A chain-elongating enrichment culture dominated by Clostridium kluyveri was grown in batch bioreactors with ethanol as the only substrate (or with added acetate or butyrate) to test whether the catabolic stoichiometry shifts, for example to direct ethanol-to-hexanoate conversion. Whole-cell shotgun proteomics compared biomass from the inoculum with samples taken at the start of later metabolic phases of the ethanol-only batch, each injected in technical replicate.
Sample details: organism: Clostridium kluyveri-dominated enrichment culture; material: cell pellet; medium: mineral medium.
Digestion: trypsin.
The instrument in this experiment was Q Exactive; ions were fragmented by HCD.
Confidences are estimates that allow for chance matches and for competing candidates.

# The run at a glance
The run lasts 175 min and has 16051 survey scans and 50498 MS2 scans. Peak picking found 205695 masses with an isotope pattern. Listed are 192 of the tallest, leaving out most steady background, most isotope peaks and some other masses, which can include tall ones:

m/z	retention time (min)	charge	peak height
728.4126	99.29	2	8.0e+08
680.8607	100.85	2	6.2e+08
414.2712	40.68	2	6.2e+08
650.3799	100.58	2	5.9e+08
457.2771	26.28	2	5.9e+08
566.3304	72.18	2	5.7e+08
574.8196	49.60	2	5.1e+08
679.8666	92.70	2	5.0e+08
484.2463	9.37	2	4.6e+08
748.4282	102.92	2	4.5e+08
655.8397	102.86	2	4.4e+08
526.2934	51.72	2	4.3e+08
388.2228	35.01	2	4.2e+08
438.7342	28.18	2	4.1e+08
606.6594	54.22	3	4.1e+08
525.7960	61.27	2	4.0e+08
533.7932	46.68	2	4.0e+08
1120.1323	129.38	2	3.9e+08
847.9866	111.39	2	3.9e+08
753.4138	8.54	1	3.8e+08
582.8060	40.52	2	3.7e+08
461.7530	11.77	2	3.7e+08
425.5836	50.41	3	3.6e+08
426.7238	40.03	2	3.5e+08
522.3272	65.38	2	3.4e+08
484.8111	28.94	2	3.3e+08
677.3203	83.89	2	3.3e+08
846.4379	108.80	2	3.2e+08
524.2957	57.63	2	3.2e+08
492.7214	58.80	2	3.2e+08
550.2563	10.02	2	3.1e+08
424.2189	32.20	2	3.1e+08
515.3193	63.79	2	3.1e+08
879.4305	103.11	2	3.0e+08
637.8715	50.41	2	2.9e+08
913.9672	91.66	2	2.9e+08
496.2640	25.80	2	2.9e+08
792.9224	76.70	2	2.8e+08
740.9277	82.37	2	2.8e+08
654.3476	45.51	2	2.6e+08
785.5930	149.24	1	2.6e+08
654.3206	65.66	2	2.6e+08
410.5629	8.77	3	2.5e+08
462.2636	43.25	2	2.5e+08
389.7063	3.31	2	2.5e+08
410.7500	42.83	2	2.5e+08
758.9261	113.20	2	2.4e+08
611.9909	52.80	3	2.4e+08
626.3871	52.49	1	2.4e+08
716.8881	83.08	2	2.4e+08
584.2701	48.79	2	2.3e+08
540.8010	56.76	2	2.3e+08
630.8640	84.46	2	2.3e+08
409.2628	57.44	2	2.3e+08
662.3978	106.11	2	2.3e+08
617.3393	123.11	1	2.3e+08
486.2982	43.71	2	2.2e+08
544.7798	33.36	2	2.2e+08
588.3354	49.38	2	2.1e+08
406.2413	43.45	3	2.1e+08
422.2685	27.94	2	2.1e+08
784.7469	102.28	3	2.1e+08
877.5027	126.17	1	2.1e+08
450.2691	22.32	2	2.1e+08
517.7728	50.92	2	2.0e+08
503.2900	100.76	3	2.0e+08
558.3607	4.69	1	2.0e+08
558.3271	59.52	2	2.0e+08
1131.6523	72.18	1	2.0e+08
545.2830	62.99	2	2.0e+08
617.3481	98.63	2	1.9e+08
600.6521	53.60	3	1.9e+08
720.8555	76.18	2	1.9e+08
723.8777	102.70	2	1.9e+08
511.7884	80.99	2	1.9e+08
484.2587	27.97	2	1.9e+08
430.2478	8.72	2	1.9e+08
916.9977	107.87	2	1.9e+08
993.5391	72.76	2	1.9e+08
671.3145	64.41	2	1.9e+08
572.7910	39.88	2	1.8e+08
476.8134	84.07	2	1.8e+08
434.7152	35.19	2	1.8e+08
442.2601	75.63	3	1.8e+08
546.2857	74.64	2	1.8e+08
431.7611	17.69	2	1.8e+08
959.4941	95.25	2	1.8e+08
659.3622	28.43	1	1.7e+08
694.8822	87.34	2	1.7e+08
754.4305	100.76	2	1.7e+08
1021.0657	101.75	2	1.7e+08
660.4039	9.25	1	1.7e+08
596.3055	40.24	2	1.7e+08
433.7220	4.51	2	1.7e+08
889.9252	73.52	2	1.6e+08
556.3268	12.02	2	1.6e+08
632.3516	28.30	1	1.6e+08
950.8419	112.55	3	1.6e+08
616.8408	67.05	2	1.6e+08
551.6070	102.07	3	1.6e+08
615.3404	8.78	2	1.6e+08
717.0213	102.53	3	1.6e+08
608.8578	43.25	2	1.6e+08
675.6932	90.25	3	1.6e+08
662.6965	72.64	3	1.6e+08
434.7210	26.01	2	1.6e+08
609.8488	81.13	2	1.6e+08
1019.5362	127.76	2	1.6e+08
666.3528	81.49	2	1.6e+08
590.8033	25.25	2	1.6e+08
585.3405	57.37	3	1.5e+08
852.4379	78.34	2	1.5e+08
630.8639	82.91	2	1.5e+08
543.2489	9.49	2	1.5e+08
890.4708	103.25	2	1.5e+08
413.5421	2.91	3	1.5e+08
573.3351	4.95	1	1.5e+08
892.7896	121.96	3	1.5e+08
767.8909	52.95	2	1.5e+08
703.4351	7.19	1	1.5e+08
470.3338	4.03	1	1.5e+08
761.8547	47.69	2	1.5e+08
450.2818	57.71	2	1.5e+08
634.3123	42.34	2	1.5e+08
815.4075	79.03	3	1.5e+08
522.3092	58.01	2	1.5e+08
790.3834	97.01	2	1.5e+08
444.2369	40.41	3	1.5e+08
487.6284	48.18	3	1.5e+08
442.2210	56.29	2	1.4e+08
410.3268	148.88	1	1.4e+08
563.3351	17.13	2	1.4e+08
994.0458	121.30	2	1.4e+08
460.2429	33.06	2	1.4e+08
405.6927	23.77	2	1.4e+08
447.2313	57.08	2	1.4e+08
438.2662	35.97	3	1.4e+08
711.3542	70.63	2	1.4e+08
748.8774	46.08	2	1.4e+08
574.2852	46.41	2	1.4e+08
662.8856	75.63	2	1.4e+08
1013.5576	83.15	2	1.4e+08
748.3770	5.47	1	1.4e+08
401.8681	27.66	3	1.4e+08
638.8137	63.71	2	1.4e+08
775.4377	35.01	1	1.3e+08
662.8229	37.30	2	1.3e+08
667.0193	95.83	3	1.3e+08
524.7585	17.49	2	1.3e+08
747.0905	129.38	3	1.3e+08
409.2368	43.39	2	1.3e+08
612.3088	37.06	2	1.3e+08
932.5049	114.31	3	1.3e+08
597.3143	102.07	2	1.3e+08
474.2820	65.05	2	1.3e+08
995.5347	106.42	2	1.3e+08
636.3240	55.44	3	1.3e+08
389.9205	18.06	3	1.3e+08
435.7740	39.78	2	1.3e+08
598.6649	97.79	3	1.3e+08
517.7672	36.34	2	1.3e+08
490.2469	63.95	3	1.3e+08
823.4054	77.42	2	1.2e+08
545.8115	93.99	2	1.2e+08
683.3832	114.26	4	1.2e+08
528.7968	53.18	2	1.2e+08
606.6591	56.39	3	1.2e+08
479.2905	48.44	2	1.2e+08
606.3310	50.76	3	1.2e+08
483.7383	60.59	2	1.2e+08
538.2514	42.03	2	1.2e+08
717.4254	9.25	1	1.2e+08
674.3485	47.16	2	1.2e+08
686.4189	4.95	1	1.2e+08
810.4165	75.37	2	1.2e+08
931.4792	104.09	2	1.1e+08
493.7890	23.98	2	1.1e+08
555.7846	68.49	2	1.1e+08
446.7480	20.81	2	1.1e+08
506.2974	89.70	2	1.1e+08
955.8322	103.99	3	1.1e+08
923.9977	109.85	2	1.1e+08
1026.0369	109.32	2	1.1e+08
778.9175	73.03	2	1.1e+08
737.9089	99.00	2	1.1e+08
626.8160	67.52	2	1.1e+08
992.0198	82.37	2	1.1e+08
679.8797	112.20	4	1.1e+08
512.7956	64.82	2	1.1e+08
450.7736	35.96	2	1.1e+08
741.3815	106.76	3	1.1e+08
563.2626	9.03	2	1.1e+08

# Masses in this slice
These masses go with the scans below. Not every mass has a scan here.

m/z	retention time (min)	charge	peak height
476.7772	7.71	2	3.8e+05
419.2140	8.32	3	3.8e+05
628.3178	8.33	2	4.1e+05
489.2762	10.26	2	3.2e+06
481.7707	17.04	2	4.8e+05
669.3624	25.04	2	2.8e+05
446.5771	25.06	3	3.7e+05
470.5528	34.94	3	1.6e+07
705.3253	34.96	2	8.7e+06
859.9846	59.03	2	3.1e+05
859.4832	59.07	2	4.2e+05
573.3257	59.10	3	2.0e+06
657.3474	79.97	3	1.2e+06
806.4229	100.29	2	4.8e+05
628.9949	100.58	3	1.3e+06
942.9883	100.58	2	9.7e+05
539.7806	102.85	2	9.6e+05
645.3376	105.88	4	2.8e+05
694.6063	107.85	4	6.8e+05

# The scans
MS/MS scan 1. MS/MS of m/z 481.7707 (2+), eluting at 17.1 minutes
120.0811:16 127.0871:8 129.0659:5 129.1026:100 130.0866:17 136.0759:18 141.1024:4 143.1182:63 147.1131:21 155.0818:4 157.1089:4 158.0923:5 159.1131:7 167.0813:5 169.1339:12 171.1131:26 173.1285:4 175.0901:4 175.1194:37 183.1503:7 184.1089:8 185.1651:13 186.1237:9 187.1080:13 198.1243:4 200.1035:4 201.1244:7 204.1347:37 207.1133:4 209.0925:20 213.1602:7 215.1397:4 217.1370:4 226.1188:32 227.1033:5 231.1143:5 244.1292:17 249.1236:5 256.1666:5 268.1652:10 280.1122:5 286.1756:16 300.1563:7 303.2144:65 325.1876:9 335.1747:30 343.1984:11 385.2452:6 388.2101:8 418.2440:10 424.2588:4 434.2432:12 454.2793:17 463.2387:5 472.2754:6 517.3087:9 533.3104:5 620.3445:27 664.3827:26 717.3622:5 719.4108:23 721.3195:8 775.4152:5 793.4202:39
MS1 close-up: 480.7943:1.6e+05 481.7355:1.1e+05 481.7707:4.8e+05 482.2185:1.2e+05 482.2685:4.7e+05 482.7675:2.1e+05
Labelled peaks:
y1 +K 147.1131
y2 +G 204.1347
y3 +M 335.1747
y4 +V 434.2432
y5 +V 533.3104
y6 +S 620.3445
y7 +V 719.4108
y8^2 +K 424.2588
b2 +DK 244.1292
b3 +V 343.1984
y1-H2O 129.1026
y1-NH3 130.0866
y2-H2O 186.1237
y2-NH3 187.1080
b2-H2O 226.1188
b2-NH3 227.1033
b3-H2O 325.1876
VSV-H2O internal 268.1652
VSV internal 286.1756
VSVV internal 385.2452
Potential peptides: {"DKVSVVMGK": "99%"}

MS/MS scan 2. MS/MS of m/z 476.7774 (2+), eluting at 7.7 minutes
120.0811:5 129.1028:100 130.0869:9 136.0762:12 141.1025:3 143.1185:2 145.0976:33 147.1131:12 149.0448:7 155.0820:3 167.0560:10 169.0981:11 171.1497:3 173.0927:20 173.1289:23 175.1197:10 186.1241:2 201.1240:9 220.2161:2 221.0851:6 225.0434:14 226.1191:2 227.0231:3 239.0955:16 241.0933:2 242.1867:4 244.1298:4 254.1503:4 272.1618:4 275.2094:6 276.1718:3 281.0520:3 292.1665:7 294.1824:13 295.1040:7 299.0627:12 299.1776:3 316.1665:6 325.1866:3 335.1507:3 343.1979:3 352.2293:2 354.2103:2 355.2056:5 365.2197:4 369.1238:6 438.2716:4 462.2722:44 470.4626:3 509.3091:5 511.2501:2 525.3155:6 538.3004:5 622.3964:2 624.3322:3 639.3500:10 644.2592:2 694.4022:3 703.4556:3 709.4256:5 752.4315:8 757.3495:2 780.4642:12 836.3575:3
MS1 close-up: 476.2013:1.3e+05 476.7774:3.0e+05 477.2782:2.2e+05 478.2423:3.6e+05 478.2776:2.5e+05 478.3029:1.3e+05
Labelled peaks:
y1 +K 147.1131
y2 +K 275.2094
y3 +Y 438.2716
y4 +A 509.3091
y5 +I 622.3964
y6 +S 709.4256
y7 +A 780.4642
b2 +TA 173.0927
b3 +A 244.1298
y1-H2O 129.1028
y1-NH3 130.0869
b2-H2O 155.0820
b3-H2O 226.1191
a2 145.0976
ASI-H2O internal 254.1503
ASI internal 272.1618
AASI internal 343.1979
Imm-Y 136.0762
Potential peptides: {"TAASIAYKK": "99%"}

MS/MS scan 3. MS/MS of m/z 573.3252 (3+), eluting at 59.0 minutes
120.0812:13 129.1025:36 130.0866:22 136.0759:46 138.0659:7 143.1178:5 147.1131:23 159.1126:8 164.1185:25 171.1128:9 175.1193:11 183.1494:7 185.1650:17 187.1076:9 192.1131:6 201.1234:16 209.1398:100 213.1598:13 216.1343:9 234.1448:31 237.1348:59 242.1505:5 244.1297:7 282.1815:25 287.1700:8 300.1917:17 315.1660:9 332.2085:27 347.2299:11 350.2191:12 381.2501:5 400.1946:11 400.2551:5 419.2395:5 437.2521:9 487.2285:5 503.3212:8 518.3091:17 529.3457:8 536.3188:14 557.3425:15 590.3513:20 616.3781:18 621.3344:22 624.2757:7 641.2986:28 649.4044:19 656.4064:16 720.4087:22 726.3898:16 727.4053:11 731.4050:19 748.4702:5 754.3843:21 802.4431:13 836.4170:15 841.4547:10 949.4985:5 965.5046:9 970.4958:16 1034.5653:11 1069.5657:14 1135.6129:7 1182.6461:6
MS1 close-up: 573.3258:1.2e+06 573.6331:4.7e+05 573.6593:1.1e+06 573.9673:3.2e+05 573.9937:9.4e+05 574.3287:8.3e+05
Labelled peaks:
y1 +K 147.1131
y2 +S 234.1448
y3 +L 347.2299
y5 +GV 503.3212
y6 +S 590.3513
y7 +H 727.4053
y8 +N 841.4547
y9 +E 970.4958
y10 +V 1069.5657
y11 +L 1182.6461
b2 +HV 237.1348
b3 +L 350.2191
b4 +S 437.2521
b5 +V 536.3188
b6 +L 649.4044
b7 +V 748.4702
y1-H2O 129.1025
y1-NH3 130.0866
y2-H2O 216.1343
b3-H2O 332.2085
b4-H2O 419.2395
b5-H2O 518.3091
a2 209.1398
SV-CO internal 159.1126
VL-CO internal 185.1650
SV internal 187.1076
LS internal 201.1234
VL internal 213.1598
SGV internal 244.1297
VLS-H2O internal 282.1815
VLS internal 300.1917
Potential peptides: {"HVLSVLVENHSGVLSK": "99%"}

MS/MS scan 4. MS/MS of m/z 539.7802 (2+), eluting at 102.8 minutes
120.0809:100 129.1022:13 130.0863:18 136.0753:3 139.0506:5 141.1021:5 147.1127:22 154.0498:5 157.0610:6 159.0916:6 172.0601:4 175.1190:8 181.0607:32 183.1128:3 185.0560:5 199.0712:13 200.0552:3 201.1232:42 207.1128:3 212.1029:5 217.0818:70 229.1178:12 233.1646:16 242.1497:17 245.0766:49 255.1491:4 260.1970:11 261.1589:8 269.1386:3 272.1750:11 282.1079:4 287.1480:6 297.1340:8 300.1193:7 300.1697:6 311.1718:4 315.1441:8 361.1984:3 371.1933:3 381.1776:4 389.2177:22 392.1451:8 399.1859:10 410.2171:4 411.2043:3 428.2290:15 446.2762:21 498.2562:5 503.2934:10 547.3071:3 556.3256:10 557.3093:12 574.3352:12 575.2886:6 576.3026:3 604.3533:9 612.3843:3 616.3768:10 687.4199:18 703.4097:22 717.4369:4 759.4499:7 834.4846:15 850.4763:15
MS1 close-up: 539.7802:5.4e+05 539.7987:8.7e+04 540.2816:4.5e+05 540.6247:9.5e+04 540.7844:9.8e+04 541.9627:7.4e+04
Labelled peaks:
y1 +K 147.1127
y2 +I 260.1970
y3 +W 446.2762
y4 +Q 574.3352
y5 +L 687.4199
y6 +F 834.4846
b2 +DE 245.0766
b3 +F 392.1451
y1-H2O 129.1022
y1-NH3 130.0863
y4-H2O 556.3256
y4-NH3 557.3093
a2 217.0818
FL-CO internal 233.1646
LQ internal 242.1497
FL internal 261.1589
WI-CO internal 272.1750
QW-CO internal 287.1480
WI internal 300.1697
QW internal 315.1441
FLQ internal 389.2177
LQW internal 428.2290
Imm-F 120.0809
Imm-W 159.0916
Potential peptides: {"DEFLQWIK": "99%"}

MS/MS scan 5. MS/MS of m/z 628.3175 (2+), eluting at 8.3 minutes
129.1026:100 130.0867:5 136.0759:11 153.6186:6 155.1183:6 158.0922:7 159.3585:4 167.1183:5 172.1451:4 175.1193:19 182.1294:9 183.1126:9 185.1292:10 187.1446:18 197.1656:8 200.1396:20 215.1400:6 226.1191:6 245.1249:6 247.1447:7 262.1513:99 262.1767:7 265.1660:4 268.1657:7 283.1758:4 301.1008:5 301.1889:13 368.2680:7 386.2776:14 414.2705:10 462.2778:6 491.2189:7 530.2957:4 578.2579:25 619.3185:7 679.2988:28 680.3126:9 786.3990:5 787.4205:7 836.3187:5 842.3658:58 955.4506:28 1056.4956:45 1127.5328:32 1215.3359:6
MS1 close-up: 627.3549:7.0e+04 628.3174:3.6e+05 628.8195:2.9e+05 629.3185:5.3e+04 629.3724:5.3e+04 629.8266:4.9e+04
Labelled peaks:
y1 +R 175.1193
y2 +S 262.1513
y5 +GGD 491.2189
y6 +S 578.2579
y7 +T 679.2988
y8 +Y 842.3658
y9 +I 955.4506
y10 +T 1056.4956
y11 +A 1127.5328
b2 +KA 200.1396
b3 +T 301.1889
b4 +I 414.2705
y1-NH3 158.0922
y2-NH3 245.1249
b2-H2O 182.1294
b2-NH3 183.1126
b3-H2O 283.1758
a2 172.1451
a4 386.2776
prec-H2O^2 619.3185
TI-CO internal 187.1446
TI internal 215.1400
Imm-Y 136.0759
Potential peptides: {"KATIYTSGGDSR": "99%"}

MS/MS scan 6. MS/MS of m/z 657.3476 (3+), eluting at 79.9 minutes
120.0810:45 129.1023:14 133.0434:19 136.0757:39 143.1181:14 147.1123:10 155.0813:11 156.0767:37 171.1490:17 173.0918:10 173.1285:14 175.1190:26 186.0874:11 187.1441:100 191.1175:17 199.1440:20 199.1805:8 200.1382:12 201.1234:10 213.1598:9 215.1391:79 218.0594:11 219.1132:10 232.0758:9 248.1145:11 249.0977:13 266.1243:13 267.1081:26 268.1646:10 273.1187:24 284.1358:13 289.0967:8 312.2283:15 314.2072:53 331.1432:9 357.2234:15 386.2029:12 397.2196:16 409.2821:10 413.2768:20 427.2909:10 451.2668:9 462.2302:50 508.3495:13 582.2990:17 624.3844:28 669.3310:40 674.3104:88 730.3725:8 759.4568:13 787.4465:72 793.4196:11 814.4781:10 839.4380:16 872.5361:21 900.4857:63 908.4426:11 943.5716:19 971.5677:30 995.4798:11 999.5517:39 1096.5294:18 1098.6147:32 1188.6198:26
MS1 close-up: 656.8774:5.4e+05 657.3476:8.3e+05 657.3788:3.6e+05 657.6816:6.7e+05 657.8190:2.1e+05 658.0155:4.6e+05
Labelled peaks:
y1 +H 156.0767
y2 +Q 284.1358
y3 +I 397.2196
y5 +GQ 582.2990
y6 +S 669.3310
y8 +GI 839.4380
y13^2 730.3725
b2 +TV 201.1234
b3 +R 357.2234
b6 +PGL 624.3844
b7 +Y 787.4465
b9 +IA 971.5677
b11 +C(+57.02)G 1188.6198
y2-H2O 266.1243
y2-NH3 267.1081
a2 173.1285
a7 759.4568
a9 943.5716
PGL internal 268.1646
SGQ internal 273.1187
AC(+57.02)G internal 289.0967
C(+57.02)GI internal 331.1432
ISGQ internal 386.2029
Imm-C(cam) 133.0434
Imm-Y 136.0757
Potential peptides: {"TVRPGLYIAC(+57.02)GISGQIQH": "99%"}

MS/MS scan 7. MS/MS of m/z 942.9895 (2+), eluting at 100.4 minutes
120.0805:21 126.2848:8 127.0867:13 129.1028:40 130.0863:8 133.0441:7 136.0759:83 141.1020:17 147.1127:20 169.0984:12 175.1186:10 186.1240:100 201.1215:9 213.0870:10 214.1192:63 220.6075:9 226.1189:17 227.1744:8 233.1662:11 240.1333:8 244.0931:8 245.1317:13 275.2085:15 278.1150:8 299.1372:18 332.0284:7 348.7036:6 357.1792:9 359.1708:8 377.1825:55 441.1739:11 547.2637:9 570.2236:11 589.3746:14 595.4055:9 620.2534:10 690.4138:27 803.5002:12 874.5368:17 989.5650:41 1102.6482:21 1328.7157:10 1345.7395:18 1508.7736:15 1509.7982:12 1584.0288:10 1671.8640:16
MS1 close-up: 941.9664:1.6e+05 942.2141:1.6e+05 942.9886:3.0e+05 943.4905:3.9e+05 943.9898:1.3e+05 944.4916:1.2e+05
Labelled peaks:
y1 +K 147.1127
y2 +K 275.2085
y6 690.4138
y7 +L 803.5002
y8 +A 874.5368
y9 +D 989.5650
y10 +I 1102.6482
y12 +NE 1345.7395
y14 +YY 1671.8640
b2 +NV 214.1192
b3 +Y 377.1825
y1-H2O 129.1028
y1-NH3 130.0863
y12-NH3 1328.7157
b3-H2O 359.1708
a2 186.1240
NE internal 244.0931
YN internal 278.1150
NEI internal 357.1792
YYNE internal 570.2236
Imm-Y 136.0759
Potential peptides: {"NVYYNEIDALTNSIKK": "99%"}

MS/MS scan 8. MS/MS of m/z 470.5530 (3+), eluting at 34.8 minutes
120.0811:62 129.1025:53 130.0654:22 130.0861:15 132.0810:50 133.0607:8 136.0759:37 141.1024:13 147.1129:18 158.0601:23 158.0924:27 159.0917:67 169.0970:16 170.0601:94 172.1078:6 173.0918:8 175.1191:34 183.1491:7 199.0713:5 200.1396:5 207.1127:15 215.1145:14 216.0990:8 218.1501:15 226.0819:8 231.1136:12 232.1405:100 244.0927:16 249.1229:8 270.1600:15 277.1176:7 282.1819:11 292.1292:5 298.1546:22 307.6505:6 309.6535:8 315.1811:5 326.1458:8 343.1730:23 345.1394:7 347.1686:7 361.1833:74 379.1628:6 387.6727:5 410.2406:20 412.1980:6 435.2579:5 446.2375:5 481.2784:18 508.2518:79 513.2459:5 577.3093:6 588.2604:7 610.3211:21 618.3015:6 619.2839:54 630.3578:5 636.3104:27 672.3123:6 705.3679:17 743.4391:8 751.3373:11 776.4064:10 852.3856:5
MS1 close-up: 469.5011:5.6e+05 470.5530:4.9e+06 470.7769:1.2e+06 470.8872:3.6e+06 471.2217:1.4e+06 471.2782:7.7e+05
Labelled peaks:
y1 +R 175.1191
y2 +G 232.1405
y3 +E 361.1833
y4 +F 508.2518
y5 +Q 636.3104
y6 +D 751.3373
y7 +T 852.3856
b2 +WK 315.1811
b2^2 158.0924
b3^2 +N 215.1145
b6^2 +ETD 387.6727
y3-H2O 343.1730
y5-H2O 618.3015
y5-NH3 619.2839
y5-H2O^2 309.6535
b2-NH3 298.1546
b3-NH3 412.1980
b6-NH3^2 379.1628
NE-CO internal 216.0990
NE-H2O internal 226.0819
NE internal 244.0927
FE-CO internal 249.1229
FE internal 277.1176
NET internal 345.1394
Imm-F 120.0811
Imm-W 159.0917
Potential peptides: {"WKNETDQFEGR": "99%"}

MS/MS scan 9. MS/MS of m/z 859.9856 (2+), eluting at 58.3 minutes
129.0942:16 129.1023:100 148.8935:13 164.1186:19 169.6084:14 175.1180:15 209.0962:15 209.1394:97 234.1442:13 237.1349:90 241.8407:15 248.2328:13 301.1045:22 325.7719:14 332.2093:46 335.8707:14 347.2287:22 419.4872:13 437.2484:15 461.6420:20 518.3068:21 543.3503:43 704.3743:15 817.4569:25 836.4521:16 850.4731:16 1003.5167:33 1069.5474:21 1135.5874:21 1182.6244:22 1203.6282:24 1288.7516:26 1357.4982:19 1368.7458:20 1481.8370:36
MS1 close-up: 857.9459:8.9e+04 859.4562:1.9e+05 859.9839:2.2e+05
Labelled peaks:
y2 +SK 234.1442
y3 +L 347.2287
y10 1069.5474
y11 +L 1182.6244
y13 +SV 1368.7458
y14 +L 1481.8370
b2 +HV 237.1349
b4 +LS 437.2484
y1-H2O 129.1023
b3-H2O 332.2093
b5-H2O 518.3068
a2 209.1394
prec-H2O^2 850.4731
Potential peptides: {"HVLSVLVENHSGVLSK isolated at M+1": "90%"}

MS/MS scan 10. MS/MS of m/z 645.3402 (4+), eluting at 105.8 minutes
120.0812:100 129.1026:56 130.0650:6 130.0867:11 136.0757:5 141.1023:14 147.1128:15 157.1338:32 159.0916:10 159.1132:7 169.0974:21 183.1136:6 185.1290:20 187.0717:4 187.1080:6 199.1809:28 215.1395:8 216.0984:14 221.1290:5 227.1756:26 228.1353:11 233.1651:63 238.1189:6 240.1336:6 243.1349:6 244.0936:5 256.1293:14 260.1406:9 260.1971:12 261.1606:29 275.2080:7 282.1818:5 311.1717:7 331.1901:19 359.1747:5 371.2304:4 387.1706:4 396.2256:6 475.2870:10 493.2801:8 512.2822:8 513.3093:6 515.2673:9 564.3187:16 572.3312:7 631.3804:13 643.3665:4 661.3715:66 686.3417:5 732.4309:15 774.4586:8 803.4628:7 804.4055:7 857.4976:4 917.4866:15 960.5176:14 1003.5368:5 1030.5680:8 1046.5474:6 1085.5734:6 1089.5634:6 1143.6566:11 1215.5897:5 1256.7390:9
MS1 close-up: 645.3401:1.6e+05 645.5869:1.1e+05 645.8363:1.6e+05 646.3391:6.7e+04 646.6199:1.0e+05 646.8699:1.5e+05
Labelled peaks:
y1 +K 147.1128
y2 +K 275.2080
y4 +SM 493.2801
y5 +A 564.3187
y6 +P 661.3715
y6^2 331.1901
y6^3 221.1290
y7 +L 774.4586
y9 +GE 960.5176
y10 +E 1089.5634
b2 +FL 261.1606
y1-H2O 129.1026
y1-NH3 130.0867
y6-H2O 643.3665
a2 233.1651
PA-CO internal 141.1023
PA internal 169.0974
EG internal 187.0717
LL-CO internal 199.1809
EL-CO internal 215.1395
NT internal 216.0984
LL internal 227.1756
LN internal 228.1353
PAS-H2O internal 238.1189
EL internal 243.1349
PAS internal 256.1293
LPA internal 282.1818
KEL internal 371.2304
PASM internal 387.1706
PASMK internal 515.2673
Imm-F 120.0812
Imm-W 159.0916
Potential peptides: {"FLLNTNWTEKELEGELPASMKK": "90%"}

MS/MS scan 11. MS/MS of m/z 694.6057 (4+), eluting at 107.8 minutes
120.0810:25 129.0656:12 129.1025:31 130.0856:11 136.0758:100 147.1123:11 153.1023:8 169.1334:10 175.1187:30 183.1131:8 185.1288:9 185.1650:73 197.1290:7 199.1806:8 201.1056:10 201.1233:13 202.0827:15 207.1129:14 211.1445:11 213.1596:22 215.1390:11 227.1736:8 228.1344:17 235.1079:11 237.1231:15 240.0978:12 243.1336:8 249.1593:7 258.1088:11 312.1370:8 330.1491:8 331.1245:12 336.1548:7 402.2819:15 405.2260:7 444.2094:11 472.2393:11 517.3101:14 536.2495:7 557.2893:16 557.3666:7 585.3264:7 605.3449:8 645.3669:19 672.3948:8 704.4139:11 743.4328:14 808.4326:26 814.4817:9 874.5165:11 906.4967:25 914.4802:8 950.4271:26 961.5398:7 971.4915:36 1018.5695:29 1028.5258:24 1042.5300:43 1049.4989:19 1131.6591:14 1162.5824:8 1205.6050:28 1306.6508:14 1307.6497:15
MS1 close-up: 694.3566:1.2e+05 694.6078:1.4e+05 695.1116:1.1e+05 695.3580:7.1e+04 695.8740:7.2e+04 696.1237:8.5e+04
Labelled peaks:
y1 +R 175.1187
y3 +VK 402.2819
y4 +D 517.3101
y5 +Q 645.3669
y6 +Y 808.4326
y7 +Y 971.4915
y8 +A 1042.5300
y9 +Y 1205.6050
y10 +T 1306.6508
b2 +VL 213.1596
a2 185.1650
PMT-H2O internal 312.1370
PMT internal 330.1491
NSE internal 331.1245
TYA internal 336.1548
LNSE internal 444.2094
KDID internal 472.2393
Imm-Y 136.0758
y10 13C 1307.6497
Potential peptides: {"VLNSELIKDIDPMTYAYYQDVKR isolated at M+1": "75%", "VLN(+0.98)SELIKDIDPMTYAYYQDVKR": "15%"}
Either deamidation, or the instrument picked a heavier isotope.

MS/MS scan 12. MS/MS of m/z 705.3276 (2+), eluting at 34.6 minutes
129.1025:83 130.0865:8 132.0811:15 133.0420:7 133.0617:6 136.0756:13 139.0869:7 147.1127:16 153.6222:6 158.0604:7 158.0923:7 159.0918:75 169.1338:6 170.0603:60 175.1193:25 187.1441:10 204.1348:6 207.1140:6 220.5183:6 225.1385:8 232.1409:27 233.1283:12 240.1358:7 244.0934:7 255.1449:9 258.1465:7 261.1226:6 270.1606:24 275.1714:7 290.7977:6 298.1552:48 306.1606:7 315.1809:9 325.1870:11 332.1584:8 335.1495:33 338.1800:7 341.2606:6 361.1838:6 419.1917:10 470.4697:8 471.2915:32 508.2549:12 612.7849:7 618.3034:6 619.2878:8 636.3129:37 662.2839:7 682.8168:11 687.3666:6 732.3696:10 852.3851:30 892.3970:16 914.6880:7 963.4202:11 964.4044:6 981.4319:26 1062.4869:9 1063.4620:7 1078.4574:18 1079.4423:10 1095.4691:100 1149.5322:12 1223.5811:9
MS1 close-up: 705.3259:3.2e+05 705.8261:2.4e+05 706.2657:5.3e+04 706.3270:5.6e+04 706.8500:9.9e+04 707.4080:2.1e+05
The same neutral mass as scan 8, at another charge and at about the same time. Shared peaks include that scan's b2, y1, y2, y3, y4, y5 and y7.
Labelled peaks:
y1 +R 175.1193
y2 +G 232.1409
y3 +E 361.1838
y4 +F 508.2549
y5 +Q 636.3129
y7 +TD 852.3851
y8 +E 981.4319
y9 +N 1095.4691
y10 +K 1223.5811
b2 +WK 315.1809
y1-NH3 158.0923
y5-H2O 618.3034
y5-NH3 619.2878
y8-H2O 963.4202
y8-NH3 964.4044
y9-NH3 1078.4574
b2-NH3 298.1552
NE internal 244.0934
Imm-W 159.0918
Potential peptides: {"WKNETDQFEGR": "99%"}

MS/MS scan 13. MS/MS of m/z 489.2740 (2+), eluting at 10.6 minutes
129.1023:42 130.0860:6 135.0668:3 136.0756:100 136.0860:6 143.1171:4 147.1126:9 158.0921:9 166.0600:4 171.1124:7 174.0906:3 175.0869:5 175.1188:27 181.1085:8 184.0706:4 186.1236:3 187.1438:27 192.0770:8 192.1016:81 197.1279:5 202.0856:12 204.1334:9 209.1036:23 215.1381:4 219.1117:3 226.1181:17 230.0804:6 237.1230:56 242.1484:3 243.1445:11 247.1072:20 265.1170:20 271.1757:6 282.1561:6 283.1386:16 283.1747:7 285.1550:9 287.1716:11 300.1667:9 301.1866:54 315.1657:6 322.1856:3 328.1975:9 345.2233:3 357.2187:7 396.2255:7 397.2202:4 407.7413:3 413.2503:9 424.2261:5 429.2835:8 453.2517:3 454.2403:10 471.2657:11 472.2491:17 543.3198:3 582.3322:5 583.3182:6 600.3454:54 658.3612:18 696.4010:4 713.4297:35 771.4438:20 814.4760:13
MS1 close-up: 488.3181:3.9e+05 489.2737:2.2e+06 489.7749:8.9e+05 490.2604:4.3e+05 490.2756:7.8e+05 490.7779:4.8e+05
Labelled peaks:
y1 +K 147.1126
y2 +G 204.1334
y3 +P 301.1866
y4 +K 429.2835
y5 +N 543.3198
y6 +G 600.3454
y7 +I 713.4297
y7^2 357.2187
y8 +T 814.4760
y8^2 407.7413
b2 +YT 265.1170
y1-H2O 129.1023
y1-NH3 130.0860
y2-H2O 186.1236
y3-H2O 283.1747
y6-NH3 583.3182
y7-NH3 696.4010
b2-H2O 247.1072
a2 237.1230
IG-CO internal 143.1171
IG internal 171.1124
TI-CO internal 187.1438
TI-H2O internal 197.1279
TI internal 215.1381
NK internal 243.1445
IGN internal 285.1550
GNK internal 300.1667
GNKP internal 397.2202
IGNK internal 413.2503
Imm-Y 136.0756
Potential peptides: {"YTIGNKPGK": "99%"}

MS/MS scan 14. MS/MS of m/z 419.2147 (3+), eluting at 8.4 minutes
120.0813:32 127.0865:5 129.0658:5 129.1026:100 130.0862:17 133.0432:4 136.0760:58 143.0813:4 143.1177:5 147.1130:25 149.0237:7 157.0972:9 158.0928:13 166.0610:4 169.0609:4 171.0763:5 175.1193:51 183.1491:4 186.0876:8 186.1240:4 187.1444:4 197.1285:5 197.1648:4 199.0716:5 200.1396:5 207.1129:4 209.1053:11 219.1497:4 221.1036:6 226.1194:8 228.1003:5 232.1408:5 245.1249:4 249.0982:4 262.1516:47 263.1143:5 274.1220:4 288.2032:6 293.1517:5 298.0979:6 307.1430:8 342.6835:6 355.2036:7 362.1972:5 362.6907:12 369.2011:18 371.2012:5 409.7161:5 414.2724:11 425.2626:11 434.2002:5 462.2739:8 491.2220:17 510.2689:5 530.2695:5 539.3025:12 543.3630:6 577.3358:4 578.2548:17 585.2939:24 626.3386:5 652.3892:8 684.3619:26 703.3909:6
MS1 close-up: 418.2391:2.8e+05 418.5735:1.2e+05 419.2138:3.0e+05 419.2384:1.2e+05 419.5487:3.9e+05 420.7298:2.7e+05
Same neutral mass as scan 5, in a different charge state and at about the same time. Recurring here: scan 5's b2, b4, y1, y2, y5 and y6.
Labelled peaks:
y1 +R 175.1193
y2 +S 262.1516
y4 +GD 434.2002
y5 +G 491.2220
y6 +S 578.2548
b2 +KA 200.1396
b4 +TI 414.2724
b5 +Y 577.3358
y1-NH3 158.0928
y2-NH3 245.1249
Imm-Y 136.0760
Potential peptides: {"KATIYTSGGDSR": "99%"}

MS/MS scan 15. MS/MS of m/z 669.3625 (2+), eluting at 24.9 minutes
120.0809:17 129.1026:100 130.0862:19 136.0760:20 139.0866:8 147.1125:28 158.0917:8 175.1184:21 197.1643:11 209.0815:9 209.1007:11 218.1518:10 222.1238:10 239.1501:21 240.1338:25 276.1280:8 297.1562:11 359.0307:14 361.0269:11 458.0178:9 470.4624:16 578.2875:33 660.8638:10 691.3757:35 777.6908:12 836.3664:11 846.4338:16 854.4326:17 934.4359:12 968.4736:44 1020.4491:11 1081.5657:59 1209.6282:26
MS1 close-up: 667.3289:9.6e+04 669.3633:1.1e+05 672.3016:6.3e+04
Labelled peaks:
y1 +R 175.1184
y6 578.2875
y7 +L 691.3757
y8 +Y 854.4326
y9 +N 968.4736
y10 +L 1081.5657
y11 +Q 1209.6282
y1-NH3 158.0917
b2-H2O 239.1501
b2-NH3 240.1338
Imm-Y 136.0760
Potential peptides: {"KQLNYLGTTSGR": "99%"}

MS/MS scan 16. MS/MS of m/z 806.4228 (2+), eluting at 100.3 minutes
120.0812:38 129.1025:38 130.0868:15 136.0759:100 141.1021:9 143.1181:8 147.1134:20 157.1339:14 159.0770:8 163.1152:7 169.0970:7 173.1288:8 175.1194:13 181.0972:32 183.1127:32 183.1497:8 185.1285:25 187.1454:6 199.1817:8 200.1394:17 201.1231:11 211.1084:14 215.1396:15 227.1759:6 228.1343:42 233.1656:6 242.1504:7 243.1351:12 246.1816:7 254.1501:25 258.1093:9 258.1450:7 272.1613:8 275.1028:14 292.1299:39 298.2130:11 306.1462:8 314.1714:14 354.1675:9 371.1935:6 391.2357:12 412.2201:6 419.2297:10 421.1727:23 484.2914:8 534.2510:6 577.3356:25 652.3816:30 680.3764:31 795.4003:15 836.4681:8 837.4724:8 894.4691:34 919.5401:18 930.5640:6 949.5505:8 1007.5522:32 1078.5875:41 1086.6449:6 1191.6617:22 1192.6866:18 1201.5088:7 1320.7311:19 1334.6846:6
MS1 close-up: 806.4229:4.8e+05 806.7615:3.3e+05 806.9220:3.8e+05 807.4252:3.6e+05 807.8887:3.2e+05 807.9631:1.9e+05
Labelled peaks:
y1 +R 175.1194
y6 680.3764
y7 +D 795.4003
y8 +V 894.4691
y9 +I 1007.5522
y10 +A 1078.5875
b2 +YQ 292.1299
b3 +E 421.1727
b4 +L 534.2510
b2-NH3 275.1028
ALG internal 242.1504
LAI internal 298.2130
ELA internal 314.1714
QEL internal 371.1935
Imm-Y 136.0759
Potential peptides: {"YQELAIVDTYALGR": "99%"}

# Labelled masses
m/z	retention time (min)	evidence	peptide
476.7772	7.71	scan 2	TAASIAYKK
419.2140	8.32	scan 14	KATIYTSGGDSR
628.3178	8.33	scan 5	KATIYTSGGDSR
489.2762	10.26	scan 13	YTIGNKPGK
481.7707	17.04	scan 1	DKVSVVMGK
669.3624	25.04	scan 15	KQLNYLGTTSGR
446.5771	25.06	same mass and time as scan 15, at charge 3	KQLNYLGTTSGR
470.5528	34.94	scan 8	WKNETDQFEGR
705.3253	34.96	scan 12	WKNETDQFEGR
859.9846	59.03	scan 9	HVLSVLVENHSGVLSK isolated at M+1
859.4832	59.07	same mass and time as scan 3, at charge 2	HVLSVLVENHSGVLSK
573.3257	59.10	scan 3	HVLSVLVENHSGVLSK
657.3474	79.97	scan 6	TVRPGLYIAC(+57.02)GISGQIQH
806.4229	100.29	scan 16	YQELAIVDTYALGR
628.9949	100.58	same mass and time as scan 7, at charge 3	NVYYNEIDALTNSIKK
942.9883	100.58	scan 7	NVYYNEIDALTNSIKK
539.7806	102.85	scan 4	DEFLQWIK
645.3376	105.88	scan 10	FLLNTNWTEKELEGELPASMKK
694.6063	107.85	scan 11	VLNSELIKDIDPMTYAYYQDVKR isolated at M+1 (uncertain)